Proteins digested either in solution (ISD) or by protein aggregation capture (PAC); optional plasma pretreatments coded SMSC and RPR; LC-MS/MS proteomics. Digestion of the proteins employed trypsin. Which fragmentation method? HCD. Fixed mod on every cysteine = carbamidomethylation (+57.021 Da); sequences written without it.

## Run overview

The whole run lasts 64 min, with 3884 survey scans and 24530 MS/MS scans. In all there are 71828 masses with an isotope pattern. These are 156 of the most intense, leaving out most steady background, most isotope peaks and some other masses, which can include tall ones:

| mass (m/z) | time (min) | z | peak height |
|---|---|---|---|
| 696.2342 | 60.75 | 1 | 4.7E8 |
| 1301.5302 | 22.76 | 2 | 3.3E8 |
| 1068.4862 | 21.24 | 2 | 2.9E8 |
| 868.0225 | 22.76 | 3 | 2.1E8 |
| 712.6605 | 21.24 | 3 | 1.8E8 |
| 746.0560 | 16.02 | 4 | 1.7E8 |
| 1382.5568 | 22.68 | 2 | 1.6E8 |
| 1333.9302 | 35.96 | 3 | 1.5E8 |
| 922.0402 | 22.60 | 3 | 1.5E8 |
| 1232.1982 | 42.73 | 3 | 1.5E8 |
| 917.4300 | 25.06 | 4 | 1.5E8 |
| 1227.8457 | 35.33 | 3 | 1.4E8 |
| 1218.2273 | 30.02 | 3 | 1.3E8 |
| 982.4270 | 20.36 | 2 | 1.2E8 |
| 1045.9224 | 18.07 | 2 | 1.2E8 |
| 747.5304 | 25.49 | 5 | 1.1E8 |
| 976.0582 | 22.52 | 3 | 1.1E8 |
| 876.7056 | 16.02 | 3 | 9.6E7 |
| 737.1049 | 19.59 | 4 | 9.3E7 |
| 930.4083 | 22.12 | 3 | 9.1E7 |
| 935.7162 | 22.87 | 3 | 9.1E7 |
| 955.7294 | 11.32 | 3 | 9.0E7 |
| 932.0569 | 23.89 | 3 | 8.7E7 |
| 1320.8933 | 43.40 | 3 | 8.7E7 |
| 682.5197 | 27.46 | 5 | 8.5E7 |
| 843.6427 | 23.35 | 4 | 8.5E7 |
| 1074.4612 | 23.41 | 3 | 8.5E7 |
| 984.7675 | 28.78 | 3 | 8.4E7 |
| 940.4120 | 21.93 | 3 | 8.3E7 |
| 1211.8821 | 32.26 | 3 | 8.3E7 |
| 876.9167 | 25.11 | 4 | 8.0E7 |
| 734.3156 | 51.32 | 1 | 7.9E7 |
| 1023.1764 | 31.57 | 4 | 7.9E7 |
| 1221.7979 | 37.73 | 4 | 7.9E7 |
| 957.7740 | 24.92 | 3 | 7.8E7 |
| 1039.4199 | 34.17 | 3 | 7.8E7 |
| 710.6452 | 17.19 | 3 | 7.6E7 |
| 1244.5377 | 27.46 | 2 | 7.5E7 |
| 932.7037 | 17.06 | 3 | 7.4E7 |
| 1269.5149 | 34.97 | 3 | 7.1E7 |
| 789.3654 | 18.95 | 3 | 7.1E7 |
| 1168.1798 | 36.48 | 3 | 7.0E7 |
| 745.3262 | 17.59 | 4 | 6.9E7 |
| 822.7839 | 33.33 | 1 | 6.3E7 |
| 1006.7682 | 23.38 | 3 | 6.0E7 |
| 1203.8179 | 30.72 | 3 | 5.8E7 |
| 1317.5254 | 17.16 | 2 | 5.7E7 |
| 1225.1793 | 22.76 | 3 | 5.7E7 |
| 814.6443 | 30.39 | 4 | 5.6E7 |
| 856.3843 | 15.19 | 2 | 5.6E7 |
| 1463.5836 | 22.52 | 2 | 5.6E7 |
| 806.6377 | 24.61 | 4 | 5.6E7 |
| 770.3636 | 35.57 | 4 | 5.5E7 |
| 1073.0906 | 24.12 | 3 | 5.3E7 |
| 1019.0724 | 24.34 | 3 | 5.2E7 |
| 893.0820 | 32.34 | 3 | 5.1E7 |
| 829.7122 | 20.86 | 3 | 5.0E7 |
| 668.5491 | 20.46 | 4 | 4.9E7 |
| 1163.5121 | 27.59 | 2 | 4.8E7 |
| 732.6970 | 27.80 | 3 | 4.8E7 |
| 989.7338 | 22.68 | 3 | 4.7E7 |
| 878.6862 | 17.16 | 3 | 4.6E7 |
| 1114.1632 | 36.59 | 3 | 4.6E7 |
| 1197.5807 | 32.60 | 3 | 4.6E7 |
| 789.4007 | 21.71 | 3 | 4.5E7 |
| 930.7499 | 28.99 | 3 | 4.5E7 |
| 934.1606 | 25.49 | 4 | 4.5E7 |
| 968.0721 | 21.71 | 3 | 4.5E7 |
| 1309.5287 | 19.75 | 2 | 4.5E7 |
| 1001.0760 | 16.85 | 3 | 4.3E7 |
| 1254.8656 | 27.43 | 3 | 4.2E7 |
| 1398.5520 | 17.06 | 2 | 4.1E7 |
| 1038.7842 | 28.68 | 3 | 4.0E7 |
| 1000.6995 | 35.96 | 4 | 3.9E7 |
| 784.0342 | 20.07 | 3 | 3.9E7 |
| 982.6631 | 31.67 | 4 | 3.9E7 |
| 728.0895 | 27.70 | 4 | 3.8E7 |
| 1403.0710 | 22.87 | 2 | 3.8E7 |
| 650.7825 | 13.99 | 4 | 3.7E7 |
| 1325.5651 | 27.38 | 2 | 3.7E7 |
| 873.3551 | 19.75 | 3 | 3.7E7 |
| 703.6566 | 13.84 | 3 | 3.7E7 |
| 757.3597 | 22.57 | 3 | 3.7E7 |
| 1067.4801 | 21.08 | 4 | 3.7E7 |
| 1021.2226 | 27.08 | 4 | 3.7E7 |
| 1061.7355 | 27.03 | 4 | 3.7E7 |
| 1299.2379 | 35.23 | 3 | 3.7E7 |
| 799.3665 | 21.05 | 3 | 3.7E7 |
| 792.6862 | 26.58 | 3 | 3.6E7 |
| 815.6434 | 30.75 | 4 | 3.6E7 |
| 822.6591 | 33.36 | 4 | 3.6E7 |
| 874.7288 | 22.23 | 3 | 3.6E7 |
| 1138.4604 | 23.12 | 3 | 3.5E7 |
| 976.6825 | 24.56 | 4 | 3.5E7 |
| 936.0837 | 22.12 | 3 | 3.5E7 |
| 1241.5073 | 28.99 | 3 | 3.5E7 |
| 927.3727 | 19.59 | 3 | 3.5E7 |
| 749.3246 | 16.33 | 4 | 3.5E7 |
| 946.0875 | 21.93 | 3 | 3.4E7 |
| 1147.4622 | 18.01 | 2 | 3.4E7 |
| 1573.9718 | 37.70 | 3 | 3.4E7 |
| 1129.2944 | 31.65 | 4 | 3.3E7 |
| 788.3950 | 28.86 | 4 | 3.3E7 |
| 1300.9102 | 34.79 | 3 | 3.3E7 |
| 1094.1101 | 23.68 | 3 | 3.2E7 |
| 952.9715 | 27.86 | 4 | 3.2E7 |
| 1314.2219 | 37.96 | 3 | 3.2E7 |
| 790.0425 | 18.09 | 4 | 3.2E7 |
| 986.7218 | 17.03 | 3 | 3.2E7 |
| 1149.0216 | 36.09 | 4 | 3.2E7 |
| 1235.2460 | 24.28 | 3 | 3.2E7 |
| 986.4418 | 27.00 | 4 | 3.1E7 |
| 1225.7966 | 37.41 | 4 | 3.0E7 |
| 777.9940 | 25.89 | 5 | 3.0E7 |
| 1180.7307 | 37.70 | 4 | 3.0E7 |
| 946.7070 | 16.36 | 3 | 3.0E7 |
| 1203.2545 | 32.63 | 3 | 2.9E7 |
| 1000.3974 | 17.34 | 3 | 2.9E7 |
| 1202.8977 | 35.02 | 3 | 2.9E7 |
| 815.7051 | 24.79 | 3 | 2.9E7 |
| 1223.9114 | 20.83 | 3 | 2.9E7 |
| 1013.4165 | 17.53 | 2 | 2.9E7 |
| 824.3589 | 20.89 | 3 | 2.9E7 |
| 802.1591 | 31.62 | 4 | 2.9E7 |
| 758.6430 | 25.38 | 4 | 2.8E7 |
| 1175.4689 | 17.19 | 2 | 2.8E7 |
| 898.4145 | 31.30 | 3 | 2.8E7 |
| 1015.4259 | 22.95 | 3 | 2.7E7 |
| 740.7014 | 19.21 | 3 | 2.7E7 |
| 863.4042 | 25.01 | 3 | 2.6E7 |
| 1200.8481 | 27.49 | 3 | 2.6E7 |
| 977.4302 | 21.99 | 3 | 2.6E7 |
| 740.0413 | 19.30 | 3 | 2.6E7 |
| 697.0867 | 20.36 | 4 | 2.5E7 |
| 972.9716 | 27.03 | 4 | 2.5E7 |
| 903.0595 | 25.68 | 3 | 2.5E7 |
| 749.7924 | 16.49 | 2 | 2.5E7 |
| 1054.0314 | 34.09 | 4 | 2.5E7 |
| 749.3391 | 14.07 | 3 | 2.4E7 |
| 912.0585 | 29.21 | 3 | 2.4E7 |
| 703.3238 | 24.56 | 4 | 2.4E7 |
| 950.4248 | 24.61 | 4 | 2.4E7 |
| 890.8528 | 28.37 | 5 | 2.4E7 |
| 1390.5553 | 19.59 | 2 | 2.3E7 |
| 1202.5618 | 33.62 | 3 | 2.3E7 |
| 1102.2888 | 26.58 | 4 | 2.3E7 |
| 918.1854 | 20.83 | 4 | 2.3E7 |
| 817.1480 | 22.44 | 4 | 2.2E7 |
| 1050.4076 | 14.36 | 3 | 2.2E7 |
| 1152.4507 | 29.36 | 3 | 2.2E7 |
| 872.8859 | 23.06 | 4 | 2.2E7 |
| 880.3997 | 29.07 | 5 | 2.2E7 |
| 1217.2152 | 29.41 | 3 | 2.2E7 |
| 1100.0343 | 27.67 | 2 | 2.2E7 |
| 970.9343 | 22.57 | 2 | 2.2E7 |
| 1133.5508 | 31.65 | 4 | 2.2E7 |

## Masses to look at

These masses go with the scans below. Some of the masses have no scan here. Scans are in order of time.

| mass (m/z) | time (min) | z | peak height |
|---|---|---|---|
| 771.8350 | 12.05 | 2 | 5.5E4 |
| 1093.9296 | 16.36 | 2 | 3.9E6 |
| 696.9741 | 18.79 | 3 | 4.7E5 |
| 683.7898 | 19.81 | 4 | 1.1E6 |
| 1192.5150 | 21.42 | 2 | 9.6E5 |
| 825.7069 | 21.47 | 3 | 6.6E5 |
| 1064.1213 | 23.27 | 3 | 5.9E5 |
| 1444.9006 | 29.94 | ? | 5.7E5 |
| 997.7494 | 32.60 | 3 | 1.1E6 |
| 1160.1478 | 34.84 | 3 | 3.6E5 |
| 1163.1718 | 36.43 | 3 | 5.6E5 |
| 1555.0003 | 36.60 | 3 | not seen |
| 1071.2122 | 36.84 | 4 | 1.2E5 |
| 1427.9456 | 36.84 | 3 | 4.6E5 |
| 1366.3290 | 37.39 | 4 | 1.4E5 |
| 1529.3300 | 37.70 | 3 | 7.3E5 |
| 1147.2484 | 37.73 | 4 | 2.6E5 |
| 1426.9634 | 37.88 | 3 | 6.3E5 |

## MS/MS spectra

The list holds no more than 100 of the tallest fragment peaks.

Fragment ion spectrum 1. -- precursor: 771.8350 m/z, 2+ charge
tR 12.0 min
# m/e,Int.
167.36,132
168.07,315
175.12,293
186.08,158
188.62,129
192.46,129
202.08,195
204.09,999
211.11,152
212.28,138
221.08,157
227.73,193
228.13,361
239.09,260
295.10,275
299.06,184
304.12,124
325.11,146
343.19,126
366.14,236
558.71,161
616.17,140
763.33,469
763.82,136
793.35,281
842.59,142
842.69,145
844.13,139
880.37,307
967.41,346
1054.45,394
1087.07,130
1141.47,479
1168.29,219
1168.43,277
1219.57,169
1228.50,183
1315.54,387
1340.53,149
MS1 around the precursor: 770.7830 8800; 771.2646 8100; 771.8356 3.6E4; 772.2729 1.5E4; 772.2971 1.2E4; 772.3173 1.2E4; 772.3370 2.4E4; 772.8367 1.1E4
Candidates: {"LNSSSSSSSNSSNER": 0.99}
Annotation: 175.12: y1, 793.35: y7, 880.37: y8, 967.41: y9, 1054.45: y10, 1141.47: y11, 1228.50: y12, 1315.54: y13, 228.13: b2, 211.11: b2-NH3, 763.33: p-NH3^2

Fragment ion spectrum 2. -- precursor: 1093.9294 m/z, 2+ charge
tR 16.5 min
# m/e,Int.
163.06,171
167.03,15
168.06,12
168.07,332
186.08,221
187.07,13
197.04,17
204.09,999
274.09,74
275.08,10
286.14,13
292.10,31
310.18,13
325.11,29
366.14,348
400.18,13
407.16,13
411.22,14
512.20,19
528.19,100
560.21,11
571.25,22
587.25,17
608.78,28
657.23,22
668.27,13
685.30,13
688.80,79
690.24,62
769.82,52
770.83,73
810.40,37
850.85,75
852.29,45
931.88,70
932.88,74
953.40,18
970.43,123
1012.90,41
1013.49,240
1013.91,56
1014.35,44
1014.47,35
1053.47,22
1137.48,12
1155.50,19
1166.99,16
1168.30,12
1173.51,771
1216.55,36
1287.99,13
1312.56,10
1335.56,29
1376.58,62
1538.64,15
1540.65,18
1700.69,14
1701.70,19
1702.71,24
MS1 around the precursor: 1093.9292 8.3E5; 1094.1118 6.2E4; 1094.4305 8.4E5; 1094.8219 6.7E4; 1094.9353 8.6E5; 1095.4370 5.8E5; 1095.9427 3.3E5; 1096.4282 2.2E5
Candidates: {"DAVNCTYK plus an N-glycan near 1216 Da; its composition is open": 0.90}
Annotation: 310.18: y2, 411.22: y3, 571.25: y4, 685.30: y5, 187.07: b2, 286.14: b3, 400.18: b4, 560.21: b5, 668.27: y5-NH3, 168.07: HexNAc-2H2O oxonium, 186.08: HexNAc-H2O oxonium, 204.09: HexNAc oxonium, 366.14: HexHexNAc oxonium, 528.19: Hex2HexNAc oxonium, 587.25: Y1^2, 688.80: Y2^2, 769.82: Y3^2, 850.85: Y4^2, 931.88: Y5^2, 970.43: Y0, 1173.51: Y1, 1376.58: Y2, 1538.64: Y3, 1700.69: Y4, 275.08: int. NC, 1701.70: Y4+i, 1702.71: Y4+2i

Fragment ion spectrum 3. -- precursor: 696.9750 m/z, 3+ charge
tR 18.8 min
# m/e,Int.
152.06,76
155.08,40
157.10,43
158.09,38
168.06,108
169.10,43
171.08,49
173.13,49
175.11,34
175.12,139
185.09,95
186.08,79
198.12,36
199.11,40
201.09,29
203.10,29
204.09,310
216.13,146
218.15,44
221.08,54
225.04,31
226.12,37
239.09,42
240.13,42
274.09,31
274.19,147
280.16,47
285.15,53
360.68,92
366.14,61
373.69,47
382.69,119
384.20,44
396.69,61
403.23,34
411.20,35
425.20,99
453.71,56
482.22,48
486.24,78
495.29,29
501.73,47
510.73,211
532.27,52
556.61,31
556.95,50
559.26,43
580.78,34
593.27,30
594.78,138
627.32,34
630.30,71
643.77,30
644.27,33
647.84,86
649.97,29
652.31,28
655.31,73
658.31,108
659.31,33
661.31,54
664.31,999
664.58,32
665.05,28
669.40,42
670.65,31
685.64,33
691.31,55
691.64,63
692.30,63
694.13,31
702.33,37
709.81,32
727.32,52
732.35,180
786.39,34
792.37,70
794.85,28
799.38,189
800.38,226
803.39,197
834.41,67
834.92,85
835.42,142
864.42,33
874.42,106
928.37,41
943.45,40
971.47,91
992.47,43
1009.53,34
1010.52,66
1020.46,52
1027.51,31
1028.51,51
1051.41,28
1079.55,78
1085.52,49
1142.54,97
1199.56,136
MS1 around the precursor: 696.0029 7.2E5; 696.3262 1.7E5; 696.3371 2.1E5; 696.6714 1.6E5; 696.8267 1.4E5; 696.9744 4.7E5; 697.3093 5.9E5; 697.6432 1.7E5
Candidates: {"TGS[+79.9663]RPSSHGGGGPAAAEEEVR": 0.40, "TGSRPSS[+79.9663]HGGGGPAAAEEEVR": 0.20, "TGSRPS[+79.9663]SHGGGGPAAAEEEVR": 0.20, "T[+79.9663]GSRPSSHGGGGPAAAEEEVR": 0.15}
Positional isomers that this scan does not fully resolve.
Annotation (top candidate): 175.12: y1, 274.19: y2, 403.23: y3, 532.27: y4, 661.31: y5, 732.35: y6, 803.39: y7, 874.42: y8, 971.47: y9, 486.24: y9^2, 1028.51: y10, 1085.52: y11, 1142.54: y12, 1199.56: y13, 643.77: b14^2, 158.09: y1-NH3, 384.20: b4-H3PO4, 655.31: b7-H3PO4, 792.37: b8-H3PO4, 396.69: b8-H3PO4^2, 425.20: b9-H3PO4^2, 453.71: b10-H3PO4^2, 482.22: b11-H3PO4^2, 1020.46: b12-H3PO4, 510.73: b12-H3PO4^2, 559.26: b13-H3PO4^2, 594.78: b14-H3PO4^2, 630.30: b15-H3PO4^2, 794.85: b18-H3PO4^2, 664.31: p-H3PO4^3, 155.08: int. GP, 157.10: int. PS-CO, 169.10: int. PA, 185.09: int. PS, 201.09: int. AE, 226.12: int. GPA, 240.13: int. PAA, 644.27: b14^2+i

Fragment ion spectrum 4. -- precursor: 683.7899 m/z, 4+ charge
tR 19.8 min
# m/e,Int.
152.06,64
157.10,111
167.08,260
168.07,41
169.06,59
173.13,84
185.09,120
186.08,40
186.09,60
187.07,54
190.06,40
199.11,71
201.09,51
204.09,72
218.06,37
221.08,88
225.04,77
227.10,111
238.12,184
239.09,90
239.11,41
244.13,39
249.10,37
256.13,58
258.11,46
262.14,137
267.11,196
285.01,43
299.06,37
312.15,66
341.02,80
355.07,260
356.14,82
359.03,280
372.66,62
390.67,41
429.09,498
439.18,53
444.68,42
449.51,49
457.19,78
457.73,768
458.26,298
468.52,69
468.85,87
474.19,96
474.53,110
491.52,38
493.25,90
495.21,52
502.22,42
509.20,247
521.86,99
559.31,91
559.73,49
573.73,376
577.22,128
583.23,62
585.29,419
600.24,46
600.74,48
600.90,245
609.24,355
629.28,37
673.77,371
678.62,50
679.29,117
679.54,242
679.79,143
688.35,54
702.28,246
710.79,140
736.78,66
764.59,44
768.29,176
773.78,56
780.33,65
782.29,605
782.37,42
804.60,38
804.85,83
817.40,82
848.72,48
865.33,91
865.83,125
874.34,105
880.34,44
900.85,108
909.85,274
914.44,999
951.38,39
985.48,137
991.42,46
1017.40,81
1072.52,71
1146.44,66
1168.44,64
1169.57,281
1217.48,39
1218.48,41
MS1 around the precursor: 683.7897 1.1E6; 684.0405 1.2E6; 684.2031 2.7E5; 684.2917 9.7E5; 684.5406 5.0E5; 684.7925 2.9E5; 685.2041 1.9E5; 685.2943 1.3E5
Candidates: {"HEPHQDSGEEAEGCPSAPEETPVDK": 0.99}
Annotation: 262.14: y2, 458.26: y4, 559.31: y5, 688.35: y6, 817.40: y7, 914.44: y8, 457.73: y8^2, 985.48: y9, 493.25: y9^2, 1072.52: y10, 1169.57: y11, 585.29: y11^2, 267.11: b2, 629.28: b5, 372.66: b6^2, 444.68: b8^2, 1017.40: b9, 509.20: b9^2, 1146.44: b10, 573.73: b10^2, 1217.48: b11, 609.24: b11^2, 673.77: b12^2, 449.51: b12^3, 702.28: b13^2, 468.52: b13^3, 782.29: b14^2, 521.86: b14^3, 874.34: b16^2, 583.23: b16^3, 909.85: b17^2, 244.13: y2-H2O, 249.10: b2-H2O, 600.24: b11-H2O^2, 773.78: b14-NH3^2, 865.33: b16-H2O^2, 865.83: b16-NH3^2, 900.85: b17-H2O^2, 239.11: a2, 679.29: p-H2O^4, 679.54: p-NH3^4, 157.10: int. PS-CO, 167.08: int. PS-H2O, 169.06: int. GE-H2O, 185.09: int. PS, 187.07: int. GE, 190.06: int. GC-CO, 199.11: int. TP, 201.09: int. EA, 218.06: int. GC, 227.10: int. EP, 238.12: int. PSA-H2O, 256.13: int. PSA, 258.11: int. AEG, 312.15: int. PVD, 356.14: int. PEE, 457.19: int. PEET, 468.85: b13^3+i, 600.74: b11-H2O^2+i, 679.79: p-NH3^4+i, 1218.48: b11+i

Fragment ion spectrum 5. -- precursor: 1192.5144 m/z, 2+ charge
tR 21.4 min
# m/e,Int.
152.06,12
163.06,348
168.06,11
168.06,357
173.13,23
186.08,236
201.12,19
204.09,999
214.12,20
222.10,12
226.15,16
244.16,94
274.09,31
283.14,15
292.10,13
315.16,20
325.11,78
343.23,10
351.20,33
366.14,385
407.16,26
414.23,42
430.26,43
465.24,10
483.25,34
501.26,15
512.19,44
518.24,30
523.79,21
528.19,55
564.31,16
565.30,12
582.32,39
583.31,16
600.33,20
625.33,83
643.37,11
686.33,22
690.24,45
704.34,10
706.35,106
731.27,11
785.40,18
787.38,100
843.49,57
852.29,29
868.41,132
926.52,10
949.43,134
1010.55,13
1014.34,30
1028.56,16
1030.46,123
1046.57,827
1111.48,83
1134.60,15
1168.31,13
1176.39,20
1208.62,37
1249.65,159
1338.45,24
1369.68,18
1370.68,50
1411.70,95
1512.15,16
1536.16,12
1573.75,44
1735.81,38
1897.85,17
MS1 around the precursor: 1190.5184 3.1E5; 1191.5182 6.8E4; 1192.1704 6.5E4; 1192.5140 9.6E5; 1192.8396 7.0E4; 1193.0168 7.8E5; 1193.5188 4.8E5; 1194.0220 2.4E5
Candidates: {"TVNVSVPK, glycosylated (about 1541 Da of glycan, composition uncertain)": 0.90}
Annotation: 244.16: y2, 343.23: y3, 430.26: y4, 643.37: y6, 201.12: b2, 315.16: b3, 414.23: b4, 501.26: b5, 600.33: b6, 226.15: y2-H2O, 483.25: b5-H2O, 582.32: b6-H2O, 583.31: b6-NH3, 173.13: a2, 168.06: HexNAc-2H2O oxonium, 186.08: HexNAc-H2O oxonium, 204.09: HexNAc oxonium, 366.14: HexHexNAc oxonium, 523.79: Y1^2, 528.19: Hex2HexNAc oxonium, 625.33: Y2^2, 706.35: Y3^2, 787.38: Y4^2, 843.49: Y0, 868.41: Y5^2, 1046.57: Y1, 1249.65: Y2, 1411.70: Y3, 1573.75: Y4, 1735.81: Y5, 214.12: int. VN

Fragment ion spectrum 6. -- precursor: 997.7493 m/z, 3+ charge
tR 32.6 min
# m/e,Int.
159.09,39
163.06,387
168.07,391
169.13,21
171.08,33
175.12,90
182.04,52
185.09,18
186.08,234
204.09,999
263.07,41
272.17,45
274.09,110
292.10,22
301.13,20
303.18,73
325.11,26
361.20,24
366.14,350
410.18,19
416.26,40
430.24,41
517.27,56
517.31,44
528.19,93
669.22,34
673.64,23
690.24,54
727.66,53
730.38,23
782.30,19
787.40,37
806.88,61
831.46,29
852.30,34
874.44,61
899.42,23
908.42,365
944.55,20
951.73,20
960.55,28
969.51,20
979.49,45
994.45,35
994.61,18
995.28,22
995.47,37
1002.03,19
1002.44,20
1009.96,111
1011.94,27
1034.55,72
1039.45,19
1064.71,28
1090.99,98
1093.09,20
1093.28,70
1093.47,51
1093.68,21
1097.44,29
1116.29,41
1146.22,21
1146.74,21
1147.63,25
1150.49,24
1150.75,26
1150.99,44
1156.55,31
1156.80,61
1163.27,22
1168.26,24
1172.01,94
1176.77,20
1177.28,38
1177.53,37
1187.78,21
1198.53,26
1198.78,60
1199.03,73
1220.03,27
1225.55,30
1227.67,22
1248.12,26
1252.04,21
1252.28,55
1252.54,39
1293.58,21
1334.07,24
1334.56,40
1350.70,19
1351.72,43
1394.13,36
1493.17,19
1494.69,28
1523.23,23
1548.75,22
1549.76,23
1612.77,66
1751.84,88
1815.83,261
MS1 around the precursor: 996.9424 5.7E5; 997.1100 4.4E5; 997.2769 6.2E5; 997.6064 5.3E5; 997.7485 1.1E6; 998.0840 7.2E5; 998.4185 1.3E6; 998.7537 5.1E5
Candidates: {"DM[+15.9949]SDGFISNLTIQR plus an N-glycan near 1378 Da; its composition is open": 0.90}
Annotation: 175.12: y1, 303.18: y2, 416.26: y3, 517.31: y4, 831.46: y7, 944.55: y8, 1350.70: y12, 263.07: b2, 669.22: b6, 782.30: b7, 168.07: HexNAc-2H2O oxonium, 186.08: HexNAc-H2O oxonium, 204.09: HexNAc oxonium, 366.14: HexHexNAc oxonium, 528.19: Hex2HexNAc oxonium, 673.64: Y2^3, 727.66: Y3^3, 806.88: Y0^2, 908.42: Y1^2, 1009.96: Y2^2, 1090.99: Y3^2, 1172.01: Y4^2, 1612.77: Y0, 1815.83: Y1

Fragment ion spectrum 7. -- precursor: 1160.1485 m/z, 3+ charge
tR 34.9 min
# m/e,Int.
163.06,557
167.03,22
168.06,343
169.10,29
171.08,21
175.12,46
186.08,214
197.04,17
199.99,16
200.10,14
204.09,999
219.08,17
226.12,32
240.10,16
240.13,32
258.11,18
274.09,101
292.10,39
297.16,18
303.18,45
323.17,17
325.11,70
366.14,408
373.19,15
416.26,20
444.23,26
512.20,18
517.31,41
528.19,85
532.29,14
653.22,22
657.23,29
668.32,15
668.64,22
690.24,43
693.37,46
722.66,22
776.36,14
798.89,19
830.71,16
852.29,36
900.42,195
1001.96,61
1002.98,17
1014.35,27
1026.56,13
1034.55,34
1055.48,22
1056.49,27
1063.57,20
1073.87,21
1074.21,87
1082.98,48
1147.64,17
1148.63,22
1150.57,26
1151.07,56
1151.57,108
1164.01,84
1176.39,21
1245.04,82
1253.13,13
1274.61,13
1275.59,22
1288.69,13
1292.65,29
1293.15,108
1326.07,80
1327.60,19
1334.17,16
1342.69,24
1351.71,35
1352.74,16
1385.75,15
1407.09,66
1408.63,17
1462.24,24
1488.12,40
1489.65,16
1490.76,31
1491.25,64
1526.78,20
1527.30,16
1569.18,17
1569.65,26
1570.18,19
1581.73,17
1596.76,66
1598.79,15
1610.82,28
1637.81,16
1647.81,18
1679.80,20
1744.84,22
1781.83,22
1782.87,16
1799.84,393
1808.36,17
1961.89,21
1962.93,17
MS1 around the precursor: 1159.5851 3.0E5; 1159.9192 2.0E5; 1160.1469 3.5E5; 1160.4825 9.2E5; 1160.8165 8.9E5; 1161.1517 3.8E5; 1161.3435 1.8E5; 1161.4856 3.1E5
Candidates: {"DMSDGFISNLTIQR plus an N-glycan near 1882 Da; its composition is open": 0.90}
Annotation: 175.12: y1, 303.18: y2, 416.26: y3, 517.31: y4, 1148.63: y10, 653.22: b6, 219.08: a2, 168.06: HexNAc-2H2O oxonium, 186.08: HexNAc-H2O oxonium, 204.09: HexNAc oxonium, 274.09: NeuAc-H2O oxonium, 292.10: NeuAc oxonium, 366.14: HexHexNAc oxonium, 512.20: HexHexNAcFuc oxonium, 528.19: Hex2HexNAc oxonium, 657.23: HexHexNAcNeuAc oxonium, 668.32: Y2^3, 798.89: Y0^2, 900.42: Y1^2, 1001.96: Y2^2, 1082.98: Y3^2, 1164.01: Y4^2, 1245.04: Y5^2, 1596.76: Y0, 1799.84: Y1, 668.64: Y2^3+i

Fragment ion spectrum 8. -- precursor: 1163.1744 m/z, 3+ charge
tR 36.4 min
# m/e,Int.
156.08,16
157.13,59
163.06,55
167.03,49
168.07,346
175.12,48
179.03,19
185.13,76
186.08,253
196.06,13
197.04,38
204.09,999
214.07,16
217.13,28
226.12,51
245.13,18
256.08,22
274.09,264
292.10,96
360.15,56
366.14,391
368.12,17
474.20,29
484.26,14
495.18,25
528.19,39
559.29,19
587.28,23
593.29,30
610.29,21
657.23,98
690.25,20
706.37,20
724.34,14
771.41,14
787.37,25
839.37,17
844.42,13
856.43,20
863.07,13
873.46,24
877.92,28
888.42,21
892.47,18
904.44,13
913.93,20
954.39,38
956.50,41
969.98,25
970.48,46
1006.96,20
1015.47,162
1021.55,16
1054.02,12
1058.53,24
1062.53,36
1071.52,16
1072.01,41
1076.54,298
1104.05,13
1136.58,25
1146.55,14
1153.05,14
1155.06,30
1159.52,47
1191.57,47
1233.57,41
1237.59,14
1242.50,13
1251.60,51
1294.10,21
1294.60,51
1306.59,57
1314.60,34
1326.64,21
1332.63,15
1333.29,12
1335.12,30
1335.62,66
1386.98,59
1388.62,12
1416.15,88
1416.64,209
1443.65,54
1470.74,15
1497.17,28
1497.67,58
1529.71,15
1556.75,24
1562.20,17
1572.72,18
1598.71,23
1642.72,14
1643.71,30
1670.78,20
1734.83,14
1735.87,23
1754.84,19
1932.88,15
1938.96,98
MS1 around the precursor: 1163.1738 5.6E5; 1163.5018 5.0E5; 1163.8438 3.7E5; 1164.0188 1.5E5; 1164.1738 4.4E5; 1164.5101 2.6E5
Candidates: no reliable match

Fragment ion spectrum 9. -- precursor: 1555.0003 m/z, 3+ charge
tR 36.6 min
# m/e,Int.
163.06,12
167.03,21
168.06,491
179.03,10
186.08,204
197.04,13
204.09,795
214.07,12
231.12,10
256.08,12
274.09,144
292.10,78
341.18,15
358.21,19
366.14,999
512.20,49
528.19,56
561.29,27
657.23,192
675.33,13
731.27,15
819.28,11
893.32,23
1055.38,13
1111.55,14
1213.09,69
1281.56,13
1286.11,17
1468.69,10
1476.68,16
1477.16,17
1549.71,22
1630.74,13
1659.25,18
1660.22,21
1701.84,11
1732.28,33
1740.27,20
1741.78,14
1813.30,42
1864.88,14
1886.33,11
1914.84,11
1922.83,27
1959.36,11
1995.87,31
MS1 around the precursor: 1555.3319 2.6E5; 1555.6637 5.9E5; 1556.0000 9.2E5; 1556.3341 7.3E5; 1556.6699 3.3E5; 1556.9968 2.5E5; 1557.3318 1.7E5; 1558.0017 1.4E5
Candidates: no confident match

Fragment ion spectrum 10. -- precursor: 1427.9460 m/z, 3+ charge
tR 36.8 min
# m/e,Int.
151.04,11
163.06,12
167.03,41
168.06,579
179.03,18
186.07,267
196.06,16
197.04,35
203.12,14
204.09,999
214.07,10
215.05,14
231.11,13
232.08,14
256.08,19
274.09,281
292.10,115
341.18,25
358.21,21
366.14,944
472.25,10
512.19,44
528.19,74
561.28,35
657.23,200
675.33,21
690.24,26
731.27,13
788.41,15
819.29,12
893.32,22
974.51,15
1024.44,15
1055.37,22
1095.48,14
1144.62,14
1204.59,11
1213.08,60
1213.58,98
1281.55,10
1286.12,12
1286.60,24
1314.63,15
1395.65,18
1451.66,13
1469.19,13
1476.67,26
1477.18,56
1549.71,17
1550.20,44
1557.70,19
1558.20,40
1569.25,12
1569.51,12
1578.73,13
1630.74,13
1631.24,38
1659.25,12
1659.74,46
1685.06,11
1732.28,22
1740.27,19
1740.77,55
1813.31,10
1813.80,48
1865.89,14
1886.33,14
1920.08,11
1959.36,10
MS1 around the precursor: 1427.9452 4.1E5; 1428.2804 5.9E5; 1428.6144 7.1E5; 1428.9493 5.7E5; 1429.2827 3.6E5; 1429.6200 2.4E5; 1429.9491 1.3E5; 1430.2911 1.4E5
Candidates: {"VMYTTQGGGEAWGISVLNPN[+2059.7349]K": 0.90}
Annotation: 358.21: y3, 472.25: y4, 231.11: b2, 1024.44: b10, 1095.48: b11, 1281.55: b12, 1451.66: b14, 341.18: y3-NH3, 203.12: a2, 168.06: HexNAc-2H2O oxonium, 186.07: HexNAc-H2O oxonium, 204.09: HexNAc oxonium, 274.09: NeuAc-H2O oxonium, 292.10: NeuAc oxonium, 366.14: HexHexNAc oxonium, 512.19: HexHexNAcFuc oxonium, 528.19: Hex2HexNAc oxonium, 657.23: HexHexNAcNeuAc oxonium, 1213.08: Y1^2, 1286.12: Y1+Fuc^2, 1314.63: Y2^2, 1395.65: Y3^2, 1476.67: Y4^2, 1557.70: Y5^2, 1213.58: Y1^2+i, 1477.18: Y4^2+i, 1558.20: Y5^2+i

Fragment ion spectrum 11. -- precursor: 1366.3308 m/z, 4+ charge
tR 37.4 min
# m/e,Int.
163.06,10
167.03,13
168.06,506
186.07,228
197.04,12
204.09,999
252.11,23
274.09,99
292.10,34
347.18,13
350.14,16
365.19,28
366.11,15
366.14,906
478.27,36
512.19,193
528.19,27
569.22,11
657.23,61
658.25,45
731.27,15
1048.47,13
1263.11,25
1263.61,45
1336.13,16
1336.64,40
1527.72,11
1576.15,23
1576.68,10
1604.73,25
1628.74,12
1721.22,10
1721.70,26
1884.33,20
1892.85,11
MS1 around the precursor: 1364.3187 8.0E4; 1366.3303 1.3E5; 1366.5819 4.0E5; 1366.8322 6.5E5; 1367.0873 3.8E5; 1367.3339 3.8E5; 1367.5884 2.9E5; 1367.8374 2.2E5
Candidates: not identified

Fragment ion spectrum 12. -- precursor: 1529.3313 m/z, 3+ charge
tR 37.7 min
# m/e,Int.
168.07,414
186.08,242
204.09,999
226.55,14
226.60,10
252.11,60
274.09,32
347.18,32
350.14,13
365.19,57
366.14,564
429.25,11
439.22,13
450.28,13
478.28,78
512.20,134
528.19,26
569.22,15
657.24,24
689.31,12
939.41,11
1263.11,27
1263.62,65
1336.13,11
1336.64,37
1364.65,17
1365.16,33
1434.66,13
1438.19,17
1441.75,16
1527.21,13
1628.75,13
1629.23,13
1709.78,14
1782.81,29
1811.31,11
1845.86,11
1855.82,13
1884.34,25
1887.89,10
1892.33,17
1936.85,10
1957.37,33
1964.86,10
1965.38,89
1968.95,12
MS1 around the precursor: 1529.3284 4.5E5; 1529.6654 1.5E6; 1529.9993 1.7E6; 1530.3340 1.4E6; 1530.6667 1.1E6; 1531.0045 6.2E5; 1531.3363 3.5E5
Candidates: {"HNIIPIFAVTNYSYSYYEK, glycosylated (about 2264 Da of glycan, composition uncertain)": 0.90}
Annotation: 439.22: y3, 689.31: y5, 939.41: y7, 252.11: b2, 365.19: b3, 478.28: b4, 347.18: b3-H2O, 450.28: a4, 168.07: HexNAc-2H2O oxonium, 186.08: HexNAc-H2O oxonium, 204.09: HexNAc oxonium, 366.14: HexHexNAc oxonium, 512.20: HexHexNAcFuc oxonium, 528.19: Hex2HexNAc oxonium, 1263.11: Y1^2, 1364.65: Y2^2, 429.25: int. PIFA, 1263.62: Y1^2+i, 1365.16: Y2^2+i

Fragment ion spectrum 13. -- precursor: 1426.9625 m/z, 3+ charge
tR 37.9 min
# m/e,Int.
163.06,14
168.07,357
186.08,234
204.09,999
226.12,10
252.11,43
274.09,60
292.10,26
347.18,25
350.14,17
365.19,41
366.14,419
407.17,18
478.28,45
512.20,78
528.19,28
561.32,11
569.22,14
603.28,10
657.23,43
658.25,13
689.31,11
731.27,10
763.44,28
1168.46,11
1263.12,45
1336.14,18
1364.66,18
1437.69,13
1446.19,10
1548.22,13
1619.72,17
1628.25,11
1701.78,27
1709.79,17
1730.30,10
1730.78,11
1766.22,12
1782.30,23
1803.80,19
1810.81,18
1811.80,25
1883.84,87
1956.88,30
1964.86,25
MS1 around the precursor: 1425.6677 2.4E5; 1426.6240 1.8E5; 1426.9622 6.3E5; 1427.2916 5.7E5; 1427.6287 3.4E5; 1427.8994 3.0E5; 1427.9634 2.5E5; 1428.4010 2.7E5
Candidates: {"HNIIPIFAVTNYSYSYYEK carrying about 1956 Da of N-glycan of unsettled composition, taking the precursor as the M+1 isotope peak": 0.90}
Annotation: 689.31: y5, 252.11: b2, 365.19: b3, 478.28: b4, 1730.78: y14-NH3, 347.18: b3-H2O, 168.07: HexNAc-2H2O oxonium, 186.08: HexNAc-H2O oxonium, 204.09: HexNAc oxonium, 366.14: HexHexNAc oxonium, 512.20: HexHexNAcFuc oxonium, 528.19: Hex2HexNAc oxonium, 1263.12: Y1^2, 1336.14: Y1+Fuc^2, 1364.66: Y2^2, 1437.69: Y2+Fuc^2

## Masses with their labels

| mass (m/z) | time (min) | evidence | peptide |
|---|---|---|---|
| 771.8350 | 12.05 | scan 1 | LNSSSSSSSNSSNER |
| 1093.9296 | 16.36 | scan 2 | DAVNCTYK plus an N-glycan near 1216 Da; its composition is open |
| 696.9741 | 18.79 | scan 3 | TGS[+79.9663]RPSSHGGGGPAAAEEEVR (site uncertain) |
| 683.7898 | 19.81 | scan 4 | HEPHQDSGEEAEGCPSAPEETPVDK |
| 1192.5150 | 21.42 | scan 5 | TVNVSVPK plus an N-glycan near 1541 Da; its composition is open |
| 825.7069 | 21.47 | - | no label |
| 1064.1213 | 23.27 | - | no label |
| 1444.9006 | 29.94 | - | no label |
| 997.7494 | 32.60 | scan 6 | DM[+15.9949]SDGFISNLTIQR carrying about 1378 Da of N-glycan of unsettled composition |
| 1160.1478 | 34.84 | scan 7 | DMSDGFISNLTIQR plus an N-glycan near 1882 Da; its composition is open |
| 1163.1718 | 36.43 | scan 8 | no label |
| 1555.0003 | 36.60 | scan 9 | no label |
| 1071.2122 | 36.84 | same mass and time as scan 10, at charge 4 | VMYTTQGGGEAWGISVLNPN[+2059.7349]K |
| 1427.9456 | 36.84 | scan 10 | VMYTTQGGGEAWGISVLNPN[+2059.7349]K |
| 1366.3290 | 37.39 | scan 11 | no label |
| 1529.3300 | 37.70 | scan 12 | HNIIPIFAVTNYSYSYYEK plus an N-glycan near 2264 Da; its composition is open |
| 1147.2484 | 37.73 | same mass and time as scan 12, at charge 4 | HNIIPIFAVTNYSYSYYEK with an N-glycan of about 2264 Da, composition not settled |
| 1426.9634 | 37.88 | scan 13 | HNIIPIFAVTNYSYSYYEK with an N-glycan of about 1956 Da, composition not settled, taking the precursor as the M+1 isotope peak |